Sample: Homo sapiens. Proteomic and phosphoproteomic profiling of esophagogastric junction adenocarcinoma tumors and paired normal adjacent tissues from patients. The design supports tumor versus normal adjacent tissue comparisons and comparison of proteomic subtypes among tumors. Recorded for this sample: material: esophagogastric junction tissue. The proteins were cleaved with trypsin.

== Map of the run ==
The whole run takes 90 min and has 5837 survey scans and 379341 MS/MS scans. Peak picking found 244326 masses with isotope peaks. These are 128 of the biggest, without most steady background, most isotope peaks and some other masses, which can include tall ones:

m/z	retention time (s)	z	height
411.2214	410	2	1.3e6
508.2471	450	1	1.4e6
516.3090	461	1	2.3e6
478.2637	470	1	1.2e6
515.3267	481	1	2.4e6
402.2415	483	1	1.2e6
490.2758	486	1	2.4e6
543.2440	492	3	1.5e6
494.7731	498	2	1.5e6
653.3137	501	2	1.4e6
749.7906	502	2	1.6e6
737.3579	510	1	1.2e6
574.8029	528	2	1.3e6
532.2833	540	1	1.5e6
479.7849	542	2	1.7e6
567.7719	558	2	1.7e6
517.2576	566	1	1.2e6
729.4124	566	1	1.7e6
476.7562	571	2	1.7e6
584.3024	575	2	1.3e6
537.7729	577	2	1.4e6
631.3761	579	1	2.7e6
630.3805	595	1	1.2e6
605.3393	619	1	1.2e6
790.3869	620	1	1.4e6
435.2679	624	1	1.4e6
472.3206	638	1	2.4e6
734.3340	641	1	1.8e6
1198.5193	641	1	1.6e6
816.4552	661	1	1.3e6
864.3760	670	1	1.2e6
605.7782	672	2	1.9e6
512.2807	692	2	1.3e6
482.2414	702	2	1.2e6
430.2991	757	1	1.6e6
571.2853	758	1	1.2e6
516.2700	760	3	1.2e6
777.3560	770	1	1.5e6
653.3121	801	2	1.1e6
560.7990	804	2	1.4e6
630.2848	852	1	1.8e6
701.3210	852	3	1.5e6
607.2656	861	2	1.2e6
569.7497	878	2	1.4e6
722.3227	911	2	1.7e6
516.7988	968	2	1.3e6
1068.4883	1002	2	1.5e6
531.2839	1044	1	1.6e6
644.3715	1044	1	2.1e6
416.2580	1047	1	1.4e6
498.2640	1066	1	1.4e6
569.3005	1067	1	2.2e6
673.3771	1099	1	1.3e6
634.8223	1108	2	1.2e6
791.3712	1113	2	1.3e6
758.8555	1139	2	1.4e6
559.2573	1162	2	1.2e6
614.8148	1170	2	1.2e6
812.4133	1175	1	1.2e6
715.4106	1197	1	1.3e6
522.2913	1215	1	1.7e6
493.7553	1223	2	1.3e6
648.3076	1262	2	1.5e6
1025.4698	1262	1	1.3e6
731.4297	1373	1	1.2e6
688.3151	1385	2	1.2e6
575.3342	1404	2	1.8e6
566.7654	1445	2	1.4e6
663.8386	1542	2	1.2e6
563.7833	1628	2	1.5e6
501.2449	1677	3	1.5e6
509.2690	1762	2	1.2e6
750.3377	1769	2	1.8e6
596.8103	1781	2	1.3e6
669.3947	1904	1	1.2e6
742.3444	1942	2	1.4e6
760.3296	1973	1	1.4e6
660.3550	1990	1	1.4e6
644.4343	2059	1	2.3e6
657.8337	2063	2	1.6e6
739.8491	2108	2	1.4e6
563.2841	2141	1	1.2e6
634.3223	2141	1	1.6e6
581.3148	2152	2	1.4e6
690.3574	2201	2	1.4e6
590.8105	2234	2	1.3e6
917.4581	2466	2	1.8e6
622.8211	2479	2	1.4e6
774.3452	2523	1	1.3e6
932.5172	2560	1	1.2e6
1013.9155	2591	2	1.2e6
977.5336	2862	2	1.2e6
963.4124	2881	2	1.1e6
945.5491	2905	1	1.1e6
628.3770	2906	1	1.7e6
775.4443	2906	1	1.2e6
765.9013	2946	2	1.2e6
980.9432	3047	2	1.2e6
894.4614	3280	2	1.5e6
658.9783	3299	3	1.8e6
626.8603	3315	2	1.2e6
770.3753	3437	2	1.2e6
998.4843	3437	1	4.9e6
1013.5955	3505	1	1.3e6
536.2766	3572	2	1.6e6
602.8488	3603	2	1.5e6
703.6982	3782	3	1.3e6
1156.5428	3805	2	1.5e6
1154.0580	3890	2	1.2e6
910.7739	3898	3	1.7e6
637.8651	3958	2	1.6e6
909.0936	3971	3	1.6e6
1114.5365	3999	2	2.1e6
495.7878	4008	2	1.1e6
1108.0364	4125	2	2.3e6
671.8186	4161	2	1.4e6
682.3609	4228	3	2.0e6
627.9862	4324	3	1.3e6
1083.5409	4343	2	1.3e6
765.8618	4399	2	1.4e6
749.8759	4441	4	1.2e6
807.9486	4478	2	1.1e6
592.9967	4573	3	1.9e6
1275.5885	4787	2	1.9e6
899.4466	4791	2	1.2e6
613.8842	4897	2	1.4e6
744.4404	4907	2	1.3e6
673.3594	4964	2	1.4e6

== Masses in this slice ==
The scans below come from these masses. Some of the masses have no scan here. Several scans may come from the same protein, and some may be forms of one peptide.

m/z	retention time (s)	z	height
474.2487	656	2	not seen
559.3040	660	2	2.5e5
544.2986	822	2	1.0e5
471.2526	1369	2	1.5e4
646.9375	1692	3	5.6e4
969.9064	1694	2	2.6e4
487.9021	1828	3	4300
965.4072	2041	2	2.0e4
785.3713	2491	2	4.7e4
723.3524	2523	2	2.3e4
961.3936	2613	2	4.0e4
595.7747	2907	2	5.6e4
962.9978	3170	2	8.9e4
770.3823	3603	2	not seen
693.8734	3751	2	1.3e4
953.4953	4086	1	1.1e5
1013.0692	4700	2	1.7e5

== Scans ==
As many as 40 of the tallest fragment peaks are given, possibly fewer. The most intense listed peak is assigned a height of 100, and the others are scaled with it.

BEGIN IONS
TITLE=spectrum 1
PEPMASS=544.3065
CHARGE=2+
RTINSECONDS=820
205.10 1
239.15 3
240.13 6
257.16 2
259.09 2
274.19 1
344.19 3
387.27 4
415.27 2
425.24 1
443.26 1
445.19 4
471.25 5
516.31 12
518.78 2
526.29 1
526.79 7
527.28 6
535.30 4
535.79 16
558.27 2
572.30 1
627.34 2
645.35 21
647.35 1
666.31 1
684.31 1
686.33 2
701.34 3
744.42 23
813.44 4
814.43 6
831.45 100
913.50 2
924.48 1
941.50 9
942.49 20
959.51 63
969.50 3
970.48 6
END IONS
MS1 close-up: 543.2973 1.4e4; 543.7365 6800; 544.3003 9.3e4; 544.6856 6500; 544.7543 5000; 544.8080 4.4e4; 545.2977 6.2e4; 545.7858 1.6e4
Best candidate: KQSVEEIVR, firm
Protein: Phosphoglucomutase-like protein 5 (PGM5, Q15124)
Identified fragments:
m/z 239.15: b2-H2O+
m/z 240.13: b2-NH3+
m/z 257.16: b2+
m/z 259.09: int. EE
m/z 274.19: y2+
m/z 344.19: b3+
m/z 387.27: y3+
m/z 415.27: a4+
m/z 443.26: b4+
m/z 445.19: int. SVEE
m/z 471.25: y8-H2O++
m/z 516.31: y4+
m/z 535.30: prec-H2O++
m/z 535.79: prec-NH3++
m/z 572.30: b5+
m/z 627.34: y5-H2O+
m/z 645.35: y5+
m/z 701.34: b6+
m/z 744.42: y6+
m/z 813.44: y7-H2O+
m/z 814.43: b7+
m/z 831.45: y7+
m/z 913.50: b8+
m/z 941.50: y8-H2O+
m/z 942.49: y8-NH3+
m/z 959.51: y8+

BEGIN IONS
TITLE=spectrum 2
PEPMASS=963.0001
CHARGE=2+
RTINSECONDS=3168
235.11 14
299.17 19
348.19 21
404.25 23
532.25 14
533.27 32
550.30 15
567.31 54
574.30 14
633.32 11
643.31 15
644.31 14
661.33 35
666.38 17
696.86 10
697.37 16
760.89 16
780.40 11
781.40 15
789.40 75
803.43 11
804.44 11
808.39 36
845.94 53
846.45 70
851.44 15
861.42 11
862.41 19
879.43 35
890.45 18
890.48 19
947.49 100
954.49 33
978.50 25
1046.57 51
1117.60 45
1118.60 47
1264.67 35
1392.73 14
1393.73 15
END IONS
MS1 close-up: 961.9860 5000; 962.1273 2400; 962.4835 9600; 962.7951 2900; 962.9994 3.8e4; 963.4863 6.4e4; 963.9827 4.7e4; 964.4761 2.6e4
Best candidate: SFIGQQFAVGSHVYSVAK, firm
Protein: Phosphoglucomutase-like protein 5 (PGM5, Q15124)
Identified fragments:
m/z 235.11: b2+
m/z 299.17: int. IGQ
m/z 348.19: b3+
m/z 404.25: y4+
m/z 533.27: b5+
m/z 567.31: y5+
m/z 643.31: b6-H2O+
m/z 644.31: b6-NH3+
m/z 661.33: b6+
m/z 666.38: y6+
m/z 696.86: y13++
m/z 697.37: y13++ 13C
m/z 760.89: y14++
m/z 780.40: y15-H2O++
m/z 789.40: y15++
m/z 803.43: y7+
m/z 808.39: b7+
m/z 845.94: y16++
m/z 846.45: y16++ 13C
m/z 851.44: a8+
m/z 861.42: b8-H2O+
m/z 862.41: b8-NH3+
m/z 879.43: b8+
m/z 890.48: y8+
m/z 947.49: y9+
m/z 954.49: prec-NH3++
m/z 978.50: b9+
m/z 1046.57: y10+
m/z 1117.60: y11+
m/z 1118.60: y11+ 13C
m/z 1264.67: y12+
m/z 1392.73: y13+
m/z 1393.73: y13+ 13C

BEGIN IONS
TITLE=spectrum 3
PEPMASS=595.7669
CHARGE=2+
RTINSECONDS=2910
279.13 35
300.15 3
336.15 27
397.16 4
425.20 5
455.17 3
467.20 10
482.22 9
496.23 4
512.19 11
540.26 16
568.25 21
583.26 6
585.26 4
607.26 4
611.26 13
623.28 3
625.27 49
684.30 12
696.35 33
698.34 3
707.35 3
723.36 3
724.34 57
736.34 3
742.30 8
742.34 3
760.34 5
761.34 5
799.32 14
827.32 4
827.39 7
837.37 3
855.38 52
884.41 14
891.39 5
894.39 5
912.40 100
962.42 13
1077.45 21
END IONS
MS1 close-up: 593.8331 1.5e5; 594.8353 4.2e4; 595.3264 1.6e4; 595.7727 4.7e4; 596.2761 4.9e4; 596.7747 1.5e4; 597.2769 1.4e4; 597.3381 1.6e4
Best candidate: IDAMHGVMGPY, firm
Protein: Phosphoglucomutase-like protein 5 (PGM5, Q15124)
Identified fragments:
m/z 279.13: y2+
m/z 300.15: b3+
m/z 336.15: y3+
m/z 397.16: int. AMHG
m/z 425.20: int. MHGV
m/z 455.17: int. DAMH
m/z 467.20: y4+
m/z 496.23: b10-H2O++
m/z 540.26: a5+
m/z 568.25: b5+
m/z 607.26: b6-H2O+
m/z 623.28: y6+
m/z 625.27: b6+
m/z 696.35: a7+
m/z 724.34: b7+
m/z 760.34: y7+
m/z 827.39: a8+
m/z 837.37: b8-H2O+
m/z 855.38: b8+
m/z 884.41: a9+
m/z 891.39: y8+
m/z 894.39: b9-H2O+
m/z 912.40: b9+
m/z 962.42: y9+
m/z 1077.45: y10+

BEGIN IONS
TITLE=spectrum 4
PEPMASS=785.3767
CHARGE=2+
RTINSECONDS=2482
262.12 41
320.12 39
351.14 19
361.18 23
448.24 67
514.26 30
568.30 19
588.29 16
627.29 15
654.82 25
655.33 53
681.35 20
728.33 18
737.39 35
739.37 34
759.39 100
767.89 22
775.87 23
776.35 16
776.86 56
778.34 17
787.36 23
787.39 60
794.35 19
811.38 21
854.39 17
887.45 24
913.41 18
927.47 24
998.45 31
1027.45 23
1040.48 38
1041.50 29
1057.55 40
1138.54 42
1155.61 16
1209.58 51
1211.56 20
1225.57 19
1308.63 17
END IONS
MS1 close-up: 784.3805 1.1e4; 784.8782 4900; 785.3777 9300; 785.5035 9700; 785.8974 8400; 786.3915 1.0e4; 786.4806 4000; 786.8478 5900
Best candidate: FNVAN[-17.0265]GGPAPDVVSDK, tentative
Protein: Phosphoglucomutase-like protein 5 (PGM5, Q15124), if the peptide is right
Identified fragments:
m/z 262.12: b2+
m/z 361.18: b3+
m/z 448.24: y4+
m/z 654.82: y14++
m/z 759.39: y7+
m/z 776.86: prec-NH3++
m/z 794.35: b9-NH3+
m/z 811.38: b9+
m/z 927.47: y9+
m/z 1138.54: y12+
m/z 1209.58: y13+
m/z 1308.63: b14+

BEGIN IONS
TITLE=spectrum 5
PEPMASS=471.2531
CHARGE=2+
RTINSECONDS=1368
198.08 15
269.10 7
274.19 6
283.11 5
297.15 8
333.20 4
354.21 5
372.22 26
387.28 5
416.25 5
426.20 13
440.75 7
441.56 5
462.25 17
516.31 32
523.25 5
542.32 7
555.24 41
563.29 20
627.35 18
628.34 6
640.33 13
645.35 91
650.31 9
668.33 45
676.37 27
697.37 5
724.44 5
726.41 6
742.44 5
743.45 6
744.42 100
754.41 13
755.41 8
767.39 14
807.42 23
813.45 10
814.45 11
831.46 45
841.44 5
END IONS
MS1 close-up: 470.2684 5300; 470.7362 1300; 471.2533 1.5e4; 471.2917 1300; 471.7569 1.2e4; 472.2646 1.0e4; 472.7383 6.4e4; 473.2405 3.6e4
Compared with scan 1, the neutral mass is about 146.11 Da lighter. Shared peaks include scan 1's y2+, y4+, y5+ and y6+. Shifted by that mass: scan 1's b3+ to 198.08 (b2+ here), b4+ to 297.15 (b3+ here), b5+ to 426.20 (b4+ here), b6+ to 555.24 (b5+ here), b7+ to 668.33 (b6+ here).
Best candidate: QS[-18.0106]VEEIVR, fair
Protein: Phosphoglucomutase-like protein 5 (PGM5, Q15124), if the peptide is right
Identified fragments:
m/z 198.08: b2+
m/z 274.19: y2+
m/z 297.15: b3+
m/z 426.20: b4+
m/z 462.25: prec-H2O++
m/z 516.31: y4+
m/z 555.24: b5+
m/z 627.35: y5-H2O+
m/z 628.34: y5-NH3+
m/z 640.33: a6+
m/z 645.35: y5+
m/z 650.31: b6-H2O+
m/z 668.33: b6+
m/z 726.41: y6-H2O+
m/z 744.42: y6+
m/z 767.39: b7+
m/z 813.45: y7+

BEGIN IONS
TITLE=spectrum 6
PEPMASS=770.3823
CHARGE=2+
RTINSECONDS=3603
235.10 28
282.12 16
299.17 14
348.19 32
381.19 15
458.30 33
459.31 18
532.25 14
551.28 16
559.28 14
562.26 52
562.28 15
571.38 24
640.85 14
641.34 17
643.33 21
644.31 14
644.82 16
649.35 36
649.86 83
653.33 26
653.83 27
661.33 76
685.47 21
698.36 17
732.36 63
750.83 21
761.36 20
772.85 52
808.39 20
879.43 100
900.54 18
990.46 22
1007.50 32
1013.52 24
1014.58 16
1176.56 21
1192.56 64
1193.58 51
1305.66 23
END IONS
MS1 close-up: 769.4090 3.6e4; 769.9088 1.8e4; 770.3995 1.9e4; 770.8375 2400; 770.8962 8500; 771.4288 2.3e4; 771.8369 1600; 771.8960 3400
Relative to scan 2, this peptide measures about 385.24 Da lighter. Shared peaks include scan 2's b2+, b3+, b6+, b7+ and b8+. Shifted by that mass, divided by the ion's charge: scan 2's y9+ to 562.26 (y5+ here), y11+ to 732.36 (y7+ here), y13+ to 1007.50 (y9+ here), y16++ to 653.33 (y12++ here).
Best candidate: SFIGQQFAVGSHVY, firm
Protein: Phosphoglucomutase-like protein 5 (PGM5, Q15124)
Identified fragments:
m/z 235.10: b2+
m/z 282.12: int. GSH
m/z 299.17: int. IGQ
m/z 348.19: b3+
m/z 381.19: int. VGSH
m/z 559.28: y10-H2O++
m/z 562.26: y5+
m/z 643.33: b6-H2O+
m/z 644.31: b6-NH3+
m/z 644.82: y12-NH3++
m/z 653.33: y12++
m/z 653.83: y12++ 13C
m/z 661.33: b6+
m/z 732.36: y7+
m/z 808.39: b7+
m/z 879.43: b8+
m/z 990.46: y9-NH3+
m/z 1007.50: y9+
m/z 1192.56: y11+
m/z 1305.66: y12+

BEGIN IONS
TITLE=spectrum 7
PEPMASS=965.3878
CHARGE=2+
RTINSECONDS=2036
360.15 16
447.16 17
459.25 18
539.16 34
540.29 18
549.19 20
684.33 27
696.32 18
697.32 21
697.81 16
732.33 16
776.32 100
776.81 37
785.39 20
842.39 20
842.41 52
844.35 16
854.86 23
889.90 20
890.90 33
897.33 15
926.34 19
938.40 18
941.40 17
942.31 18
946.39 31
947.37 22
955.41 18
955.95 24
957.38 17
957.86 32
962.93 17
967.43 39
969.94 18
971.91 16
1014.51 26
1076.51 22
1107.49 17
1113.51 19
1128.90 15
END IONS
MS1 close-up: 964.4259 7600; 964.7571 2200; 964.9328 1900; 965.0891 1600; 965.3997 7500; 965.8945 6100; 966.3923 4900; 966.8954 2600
Best candidate: C[+47.9847]NLC[+57.0215]GEESFGTGSDHLR, good
Protein: Phosphoglucomutase-like protein 5 (PGM5, Q15124)
Identified fragments:
m/z 539.16: b4+
m/z 540.29: y4+
m/z 684.33: y6+
m/z 696.32: y13++
m/z 776.32: y14++
m/z 785.39: y7+
m/z 842.41: y8+
m/z 889.90: y16++
m/z 1076.51: y10+

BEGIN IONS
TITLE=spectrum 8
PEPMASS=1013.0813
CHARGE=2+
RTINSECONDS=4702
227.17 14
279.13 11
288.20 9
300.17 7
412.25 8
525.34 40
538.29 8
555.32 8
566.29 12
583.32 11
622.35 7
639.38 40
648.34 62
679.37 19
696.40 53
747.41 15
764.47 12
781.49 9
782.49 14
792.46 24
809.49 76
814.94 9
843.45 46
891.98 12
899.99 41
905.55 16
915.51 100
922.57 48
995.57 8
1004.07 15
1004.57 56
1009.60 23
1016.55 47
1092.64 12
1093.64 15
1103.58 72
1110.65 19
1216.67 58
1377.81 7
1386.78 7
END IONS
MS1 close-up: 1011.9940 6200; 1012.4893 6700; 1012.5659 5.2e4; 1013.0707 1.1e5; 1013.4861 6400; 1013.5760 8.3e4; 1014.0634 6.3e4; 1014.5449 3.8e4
Best candidate: LIIGQNGILSTPAVSC[+57.0215]IIR, firm
Protein: Phosphoglucomutase-like protein 5 (PGM5, Q15124)
Identified fragments:
m/z 227.17: b2+
m/z 288.20: y2+
m/z 412.25: int. IIGQ
m/z 525.34: b5+
m/z 622.35: b6-NH3+
m/z 639.38: b6+
m/z 648.34: y5+
m/z 679.37: b7-NH3+
m/z 696.40: b7+
m/z 747.41: y6+
m/z 781.49: a8+
m/z 792.46: b8-NH3+
m/z 809.49: b8+
m/z 814.94: y15++
m/z 843.45: y16++
m/z 899.99: y17++
m/z 905.55: b9-NH3+
m/z 915.51: y8+
m/z 922.57: b9+
m/z 1004.07: prec-H2O++
m/z 1004.57: prec-NH3++
m/z 1009.60: b10+
m/z 1016.55: y9+
m/z 1092.64: b11-H2O+
m/z 1093.64: b11-H2O+ 13C
m/z 1103.58: y10+
m/z 1110.65: b11+
m/z 1216.67: y11+
m/z 1377.81: b14+
m/z 1386.78: y13+

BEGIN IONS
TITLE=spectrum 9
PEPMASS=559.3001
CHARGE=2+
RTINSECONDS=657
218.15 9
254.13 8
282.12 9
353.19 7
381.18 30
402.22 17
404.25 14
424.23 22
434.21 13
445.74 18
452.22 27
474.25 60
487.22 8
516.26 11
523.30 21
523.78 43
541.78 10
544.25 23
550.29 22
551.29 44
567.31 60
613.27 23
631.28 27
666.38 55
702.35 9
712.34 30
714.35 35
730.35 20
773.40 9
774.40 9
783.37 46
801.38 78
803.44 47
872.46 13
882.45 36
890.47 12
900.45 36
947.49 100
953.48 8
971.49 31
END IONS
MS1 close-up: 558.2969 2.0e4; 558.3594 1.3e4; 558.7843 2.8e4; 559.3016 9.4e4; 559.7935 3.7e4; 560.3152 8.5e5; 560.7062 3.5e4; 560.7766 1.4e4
Relative to scan 2, the neutral mass is about 807.40 Da lighter. Shared peaks include that scan's y4+, y5+, y6+, y7+, y8+ and y9+.
Best candidate: AVGSHVYSVAK, firm
Protein: Phosphoglucomutase-like protein 5 (PGM5, Q15124)
Identified fragments:
m/z 218.15: y2+
m/z 282.12: int. GSH
m/z 381.18: int. VGSH
m/z 402.22: y7++
m/z 404.25: y4+
m/z 424.23: a5+
m/z 434.21: b5-H2O+
m/z 445.74: y8++
m/z 452.22: b5+
m/z 474.25: y9++
m/z 523.30: a6+
m/z 523.78: y10++
m/z 550.29: prec-H2O++
m/z 551.29: b6+
m/z 567.31: y5+
m/z 666.38: y6+
m/z 714.35: b7+
m/z 783.37: b8-H2O+
m/z 801.38: b8+
m/z 803.44: y7+
m/z 872.46: y8-H2O+
m/z 882.45: b9-H2O+
m/z 890.47: y8+
m/z 900.45: b9+
m/z 947.49: y9+
m/z 953.48: b10-H2O+
m/z 971.49: b10+

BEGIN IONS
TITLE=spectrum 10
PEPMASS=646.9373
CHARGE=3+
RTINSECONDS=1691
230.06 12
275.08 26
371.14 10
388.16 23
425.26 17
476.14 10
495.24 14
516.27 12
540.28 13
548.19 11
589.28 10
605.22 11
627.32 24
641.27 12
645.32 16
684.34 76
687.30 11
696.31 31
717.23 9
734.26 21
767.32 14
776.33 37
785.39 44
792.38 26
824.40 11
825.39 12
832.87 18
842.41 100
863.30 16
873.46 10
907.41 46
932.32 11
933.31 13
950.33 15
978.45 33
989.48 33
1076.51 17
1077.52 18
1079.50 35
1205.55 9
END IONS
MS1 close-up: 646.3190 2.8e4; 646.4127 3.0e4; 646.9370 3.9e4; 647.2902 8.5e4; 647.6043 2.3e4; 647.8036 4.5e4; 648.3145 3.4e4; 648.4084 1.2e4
Compared with scan 7, the neutral mass is about 9.03 Da heavier. Shared peaks include scan 7's y6+, y7+, y8+, y10+, y13++ and y14++. Shifted by that mass: that scan's b4+ to 548.19.
Best candidate: C[+57.0215]NLC[+57.0215]GEESFGTGSDHLR, firm
Protein: Phosphoglucomutase-like protein 5 (PGM5, Q15124)
Identified fragments:
m/z 275.08: b2+
m/z 371.14: b3-NH3+
m/z 388.16: b3+
m/z 425.26: y3+
m/z 476.14: int. C[+57.0215]GEE
m/z 495.24: y9++
m/z 548.19: b4+
m/z 605.22: b5+
m/z 627.32: y5+
m/z 641.27: prec-NH3+++
m/z 684.34: y6+
m/z 687.30: y13-H2O++
m/z 696.31: y13++
m/z 717.23: b6-NH3+
m/z 734.26: b6+
m/z 767.32: y14-H2O++
m/z 776.33: y14++
m/z 785.39: y7+
m/z 824.40: y8-H2O+
m/z 832.87: y15++
m/z 842.41: y8+
m/z 863.30: b7+
m/z 932.32: b8-H2O+
m/z 933.31: b8-NH3+
m/z 950.33: b8+
m/z 989.48: y9+
m/z 1076.51: y10+
m/z 1077.52: y10+ 13C
m/z 1205.55: y11+

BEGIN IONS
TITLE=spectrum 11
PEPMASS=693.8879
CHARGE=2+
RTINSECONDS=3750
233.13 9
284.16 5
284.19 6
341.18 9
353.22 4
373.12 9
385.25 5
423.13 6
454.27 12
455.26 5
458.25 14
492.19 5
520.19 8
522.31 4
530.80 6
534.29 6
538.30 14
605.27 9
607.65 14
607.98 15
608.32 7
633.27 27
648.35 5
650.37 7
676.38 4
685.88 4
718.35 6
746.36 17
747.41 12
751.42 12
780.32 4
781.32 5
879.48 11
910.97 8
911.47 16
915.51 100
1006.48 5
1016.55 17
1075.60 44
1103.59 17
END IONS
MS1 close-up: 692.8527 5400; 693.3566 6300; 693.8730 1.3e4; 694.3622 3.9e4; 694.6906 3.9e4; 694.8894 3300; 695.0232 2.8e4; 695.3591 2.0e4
Against scan 8, the neutral mass is about 638.39 Da lighter. Recurring here: scan 8's y5+, y6+, y8+, y9+ and y10+.
Best candidate: GILSTPAVSC[+57.0215]IIR, good
Protein: Phosphoglucomutase-like protein 5 (PGM5, Q15124) (or a close relative)
Identified fragments:
m/z 284.19: b3+
m/z 353.22: b4-H2O+
m/z 454.27: b5-H2O+
m/z 458.25: y8++
m/z 648.35: y5+
m/z 747.41: y6+
m/z 915.51: y8+
m/z 1016.55: y9+
m/z 1103.59: y10+

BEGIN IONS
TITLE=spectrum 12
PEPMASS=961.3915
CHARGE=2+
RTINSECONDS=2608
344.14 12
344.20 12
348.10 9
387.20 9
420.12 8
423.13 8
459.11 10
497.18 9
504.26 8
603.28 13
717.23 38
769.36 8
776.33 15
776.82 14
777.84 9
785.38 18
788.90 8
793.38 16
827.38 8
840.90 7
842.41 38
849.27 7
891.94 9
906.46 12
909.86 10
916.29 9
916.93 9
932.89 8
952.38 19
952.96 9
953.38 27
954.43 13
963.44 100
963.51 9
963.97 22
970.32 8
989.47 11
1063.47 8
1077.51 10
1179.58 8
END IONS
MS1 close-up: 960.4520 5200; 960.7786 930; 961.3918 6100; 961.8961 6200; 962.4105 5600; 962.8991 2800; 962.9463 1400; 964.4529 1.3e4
Best candidate: C[+57.0215]N[-17.0265]LC[+57.0215]GEESFGTGSDHLR, tentative
Protein: Phosphoglucomutase-like protein 5 (PGM5, Q15124), if the peptide is right
Identified fragments:
m/z 603.28: y11++
m/z 717.23: b6+
m/z 776.33: y14++
m/z 785.38: y7+
m/z 842.41: y8+
m/z 916.29: b8-NH3+
m/z 952.38: prec-H2O++
m/z 989.47: y9+

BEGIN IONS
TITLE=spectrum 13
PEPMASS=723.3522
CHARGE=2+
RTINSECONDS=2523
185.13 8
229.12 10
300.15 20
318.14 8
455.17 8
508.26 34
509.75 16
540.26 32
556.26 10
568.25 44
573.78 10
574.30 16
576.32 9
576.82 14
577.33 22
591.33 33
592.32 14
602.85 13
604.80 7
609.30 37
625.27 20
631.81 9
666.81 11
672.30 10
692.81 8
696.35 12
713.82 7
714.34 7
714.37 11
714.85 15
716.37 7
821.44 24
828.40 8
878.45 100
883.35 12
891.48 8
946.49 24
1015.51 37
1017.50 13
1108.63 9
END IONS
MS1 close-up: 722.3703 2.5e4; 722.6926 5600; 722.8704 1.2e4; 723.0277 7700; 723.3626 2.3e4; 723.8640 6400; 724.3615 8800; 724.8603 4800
Relative to scan 3, the neutral mass is about 255.17 Da heavier. Recurring here: scan 3's b3+, b5+ and b6+. Moved by the same mass: scan 3's y3+ to 591.33 (y5+ here), y6+ to 878.45 (y8+ here), y7+ to 1015.51 (y9+ here).
Best candidate: IDAMHGVMGPYVR, firm
Protein: Phosphoglucomutase-like protein 5 (PGM5, Q15124)
Identified fragments:
m/z 229.12: b2+
m/z 300.15: b3+
m/z 318.14: int. GPY
m/z 508.26: y9++
m/z 540.26: a5+
m/z 568.25: b5+
m/z 573.78: y10++
m/z 574.30: y5-NH3+
m/z 591.33: y5+
m/z 609.30: y11++
m/z 625.27: b6+
m/z 666.81: y12++
m/z 714.34: prec-H2O++
m/z 714.85: prec-NH3++
m/z 821.44: y7+
m/z 878.45: y8+
m/z 1015.51: y9+

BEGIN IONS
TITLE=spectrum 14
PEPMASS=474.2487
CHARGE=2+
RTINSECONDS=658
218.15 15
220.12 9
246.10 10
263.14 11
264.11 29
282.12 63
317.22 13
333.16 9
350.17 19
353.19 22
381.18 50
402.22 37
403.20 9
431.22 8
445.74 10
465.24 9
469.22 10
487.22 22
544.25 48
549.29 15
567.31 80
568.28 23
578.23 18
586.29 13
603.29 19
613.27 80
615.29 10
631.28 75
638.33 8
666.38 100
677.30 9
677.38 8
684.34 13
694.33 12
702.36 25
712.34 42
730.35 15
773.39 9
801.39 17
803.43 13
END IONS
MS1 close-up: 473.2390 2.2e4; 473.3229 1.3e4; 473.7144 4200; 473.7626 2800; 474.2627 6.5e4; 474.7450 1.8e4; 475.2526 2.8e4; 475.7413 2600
Against scan 9, the neutral mass is about 170.10 Da lighter. The peaks in common include that scan's y2+, y5+, y6+, y7+, y7++ and y8++. Shifted by that mass: scan 9's b5+ to 282.12 (b3+ here), b6+ to 381.18 (b4+ here), b7+ to 544.25 (b5+ here), b8+ to 631.28 (b6+ here), b9+ to 730.35 (b7+ here).
Best candidate: GSHVYSVAK, firm
Protein: Phosphoglucomutase-like protein 5 (PGM5, Q15124)
Identified fragments:
m/z 218.15: y2+
m/z 263.14: int. VY
m/z 264.11: b3-H2O+
m/z 282.12: b3+
m/z 317.22: y3+
m/z 353.19: a4+
m/z 381.18: b4+
m/z 402.22: y7++
m/z 445.74: y8++
m/z 465.24: prec-H2O++
m/z 544.25: b5+
m/z 567.31: y5+
m/z 603.29: a6+
m/z 613.27: b6-H2O+
m/z 631.28: b6+
m/z 666.38: y6+
m/z 702.36: a7+
m/z 712.34: b7-H2O+
m/z 730.35: b7+
m/z 773.39: a8+
m/z 801.39: b8+
m/z 803.43: y7+

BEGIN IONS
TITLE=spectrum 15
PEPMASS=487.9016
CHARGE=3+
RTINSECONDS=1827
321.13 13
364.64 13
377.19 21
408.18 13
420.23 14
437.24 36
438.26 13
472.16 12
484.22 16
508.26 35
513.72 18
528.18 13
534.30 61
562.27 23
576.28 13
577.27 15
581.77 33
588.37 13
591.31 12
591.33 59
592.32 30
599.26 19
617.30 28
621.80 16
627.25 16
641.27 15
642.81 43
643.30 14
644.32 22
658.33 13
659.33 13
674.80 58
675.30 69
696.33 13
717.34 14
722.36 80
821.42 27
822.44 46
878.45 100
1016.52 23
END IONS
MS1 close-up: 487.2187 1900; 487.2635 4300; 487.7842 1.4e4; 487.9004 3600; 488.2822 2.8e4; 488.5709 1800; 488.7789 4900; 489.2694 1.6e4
Relative to scan 13, the neutral mass is about 15.99 Da heavier. Shared peaks include scan 13's y5+, y7+, y8+ and y9++. Shifted by that mass, divided by the ion's charge: that scan's b6+ to 641.27, y10++ to 581.77, y11++ to 617.30, y12++ to 674.80.
Best candidate: IDAM[+15.9949]HGVMGPYVR, firm
Protein: Phosphoglucomutase-like protein 5 (PGM5, Q15124)
Identified fragments:
m/z 321.13: b6++
m/z 420.23: y3-NH3+
m/z 437.24: y3+
m/z 508.26: y9++
m/z 534.30: y4+
m/z 577.27: b6-CH4SO+
m/z 581.77: y10++
m/z 591.33: y5+
m/z 617.30: y11++
m/z 641.27: b6+
m/z 642.81: y12-CH4SO++
m/z 674.80: y12++
m/z 675.30: y12++ 13C
m/z 722.36: y6+
m/z 821.42: y7+
m/z 878.45: y8+

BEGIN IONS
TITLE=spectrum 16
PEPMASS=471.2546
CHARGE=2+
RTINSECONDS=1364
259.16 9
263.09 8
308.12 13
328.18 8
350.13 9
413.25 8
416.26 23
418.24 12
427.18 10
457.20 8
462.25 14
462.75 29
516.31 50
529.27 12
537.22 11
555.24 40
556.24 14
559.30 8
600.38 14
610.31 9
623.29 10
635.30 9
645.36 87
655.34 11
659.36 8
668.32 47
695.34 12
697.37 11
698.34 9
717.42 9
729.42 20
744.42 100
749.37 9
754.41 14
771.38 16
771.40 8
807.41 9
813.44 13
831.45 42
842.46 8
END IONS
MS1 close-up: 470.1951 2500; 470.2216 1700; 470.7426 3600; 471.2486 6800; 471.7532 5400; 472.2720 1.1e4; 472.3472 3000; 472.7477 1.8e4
Against scan 1, the neutral mass is about 146.10 Da lighter. Recurring here: scan 1's y4+, y5+ and y6+. Shifted by that mass: scan 1's b6+ to 555.24 (b5+ here), b7+ to 668.32 (b6+ here).
Best candidate: QS[-18.0106]VEEIVR, good
Protein: Phosphoglucomutase-like protein 5 (PGM5, Q15124)
Identified fragments:
m/z 427.18: int. S[-18.0106]VEE
m/z 462.25: prec-H2O++
m/z 516.31: y4+
m/z 537.22: b5-H2O+
m/z 555.24: b5+
m/z 645.36: y5+
m/z 668.32: b6+
m/z 744.42: y6+
m/z 813.44: y7+

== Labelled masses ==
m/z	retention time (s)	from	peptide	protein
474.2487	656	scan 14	GSHVYSVAK	PGM5
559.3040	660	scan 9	AVGSHVYSVAK	PGM5
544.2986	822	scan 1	KQSVEEIVR	PGM5
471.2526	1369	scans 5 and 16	QS[-18.0106]VEEIVR	PGM5
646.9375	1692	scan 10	C[+57.0215]NLC[+57.0215]GEESFGTGSDHLR	PGM5
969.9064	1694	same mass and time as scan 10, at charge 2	C[+57.0215]NLC[+57.0215]GEESFGTGSDHLR	PGM5
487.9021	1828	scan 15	IDAM[+15.9949]HGVMGPYVR	PGM5
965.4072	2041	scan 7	C[+47.9847]NLC[+57.0215]GEESFGTGSDHLR	PGM5
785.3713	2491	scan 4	FNVAN[-17.0265]GGPAPDVVSDK (only a guess)	PGM5, if the peptide is right
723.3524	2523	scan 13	IDAMHGVMGPYVR	PGM5
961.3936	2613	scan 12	C[+57.0215]N[-17.0265]LC[+57.0215]GEESFGTGSDHLR (only a guess)	PGM5, if the peptide is right
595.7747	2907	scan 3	IDAMHGVMGPY	PGM5
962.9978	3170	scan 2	SFIGQQFAVGSHVYSVAK	PGM5
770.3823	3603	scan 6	SFIGQQFAVGSHVY	PGM5
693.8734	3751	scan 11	GILSTPAVSC[+57.0215]IIR	PGM5 (or a close relative)
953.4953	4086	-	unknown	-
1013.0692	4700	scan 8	LIIGQNGILSTPAVSC[+57.0215]IIR	PGM5

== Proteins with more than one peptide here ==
- Scans 1, 2, 3, 6, 7, 8, 9, 10, 11, 13, 14, 15 and 16: 11 peptides of Phosphoglucomutase-like protein 5 (PGM5, Q15124). These scans cover residues 91-109, 227-239, 376-392, 411-419 and 458-475 of its 567 residues. 1 of the peptides could also come from a close relative. Scans 4, 5 and 12 may belong here too.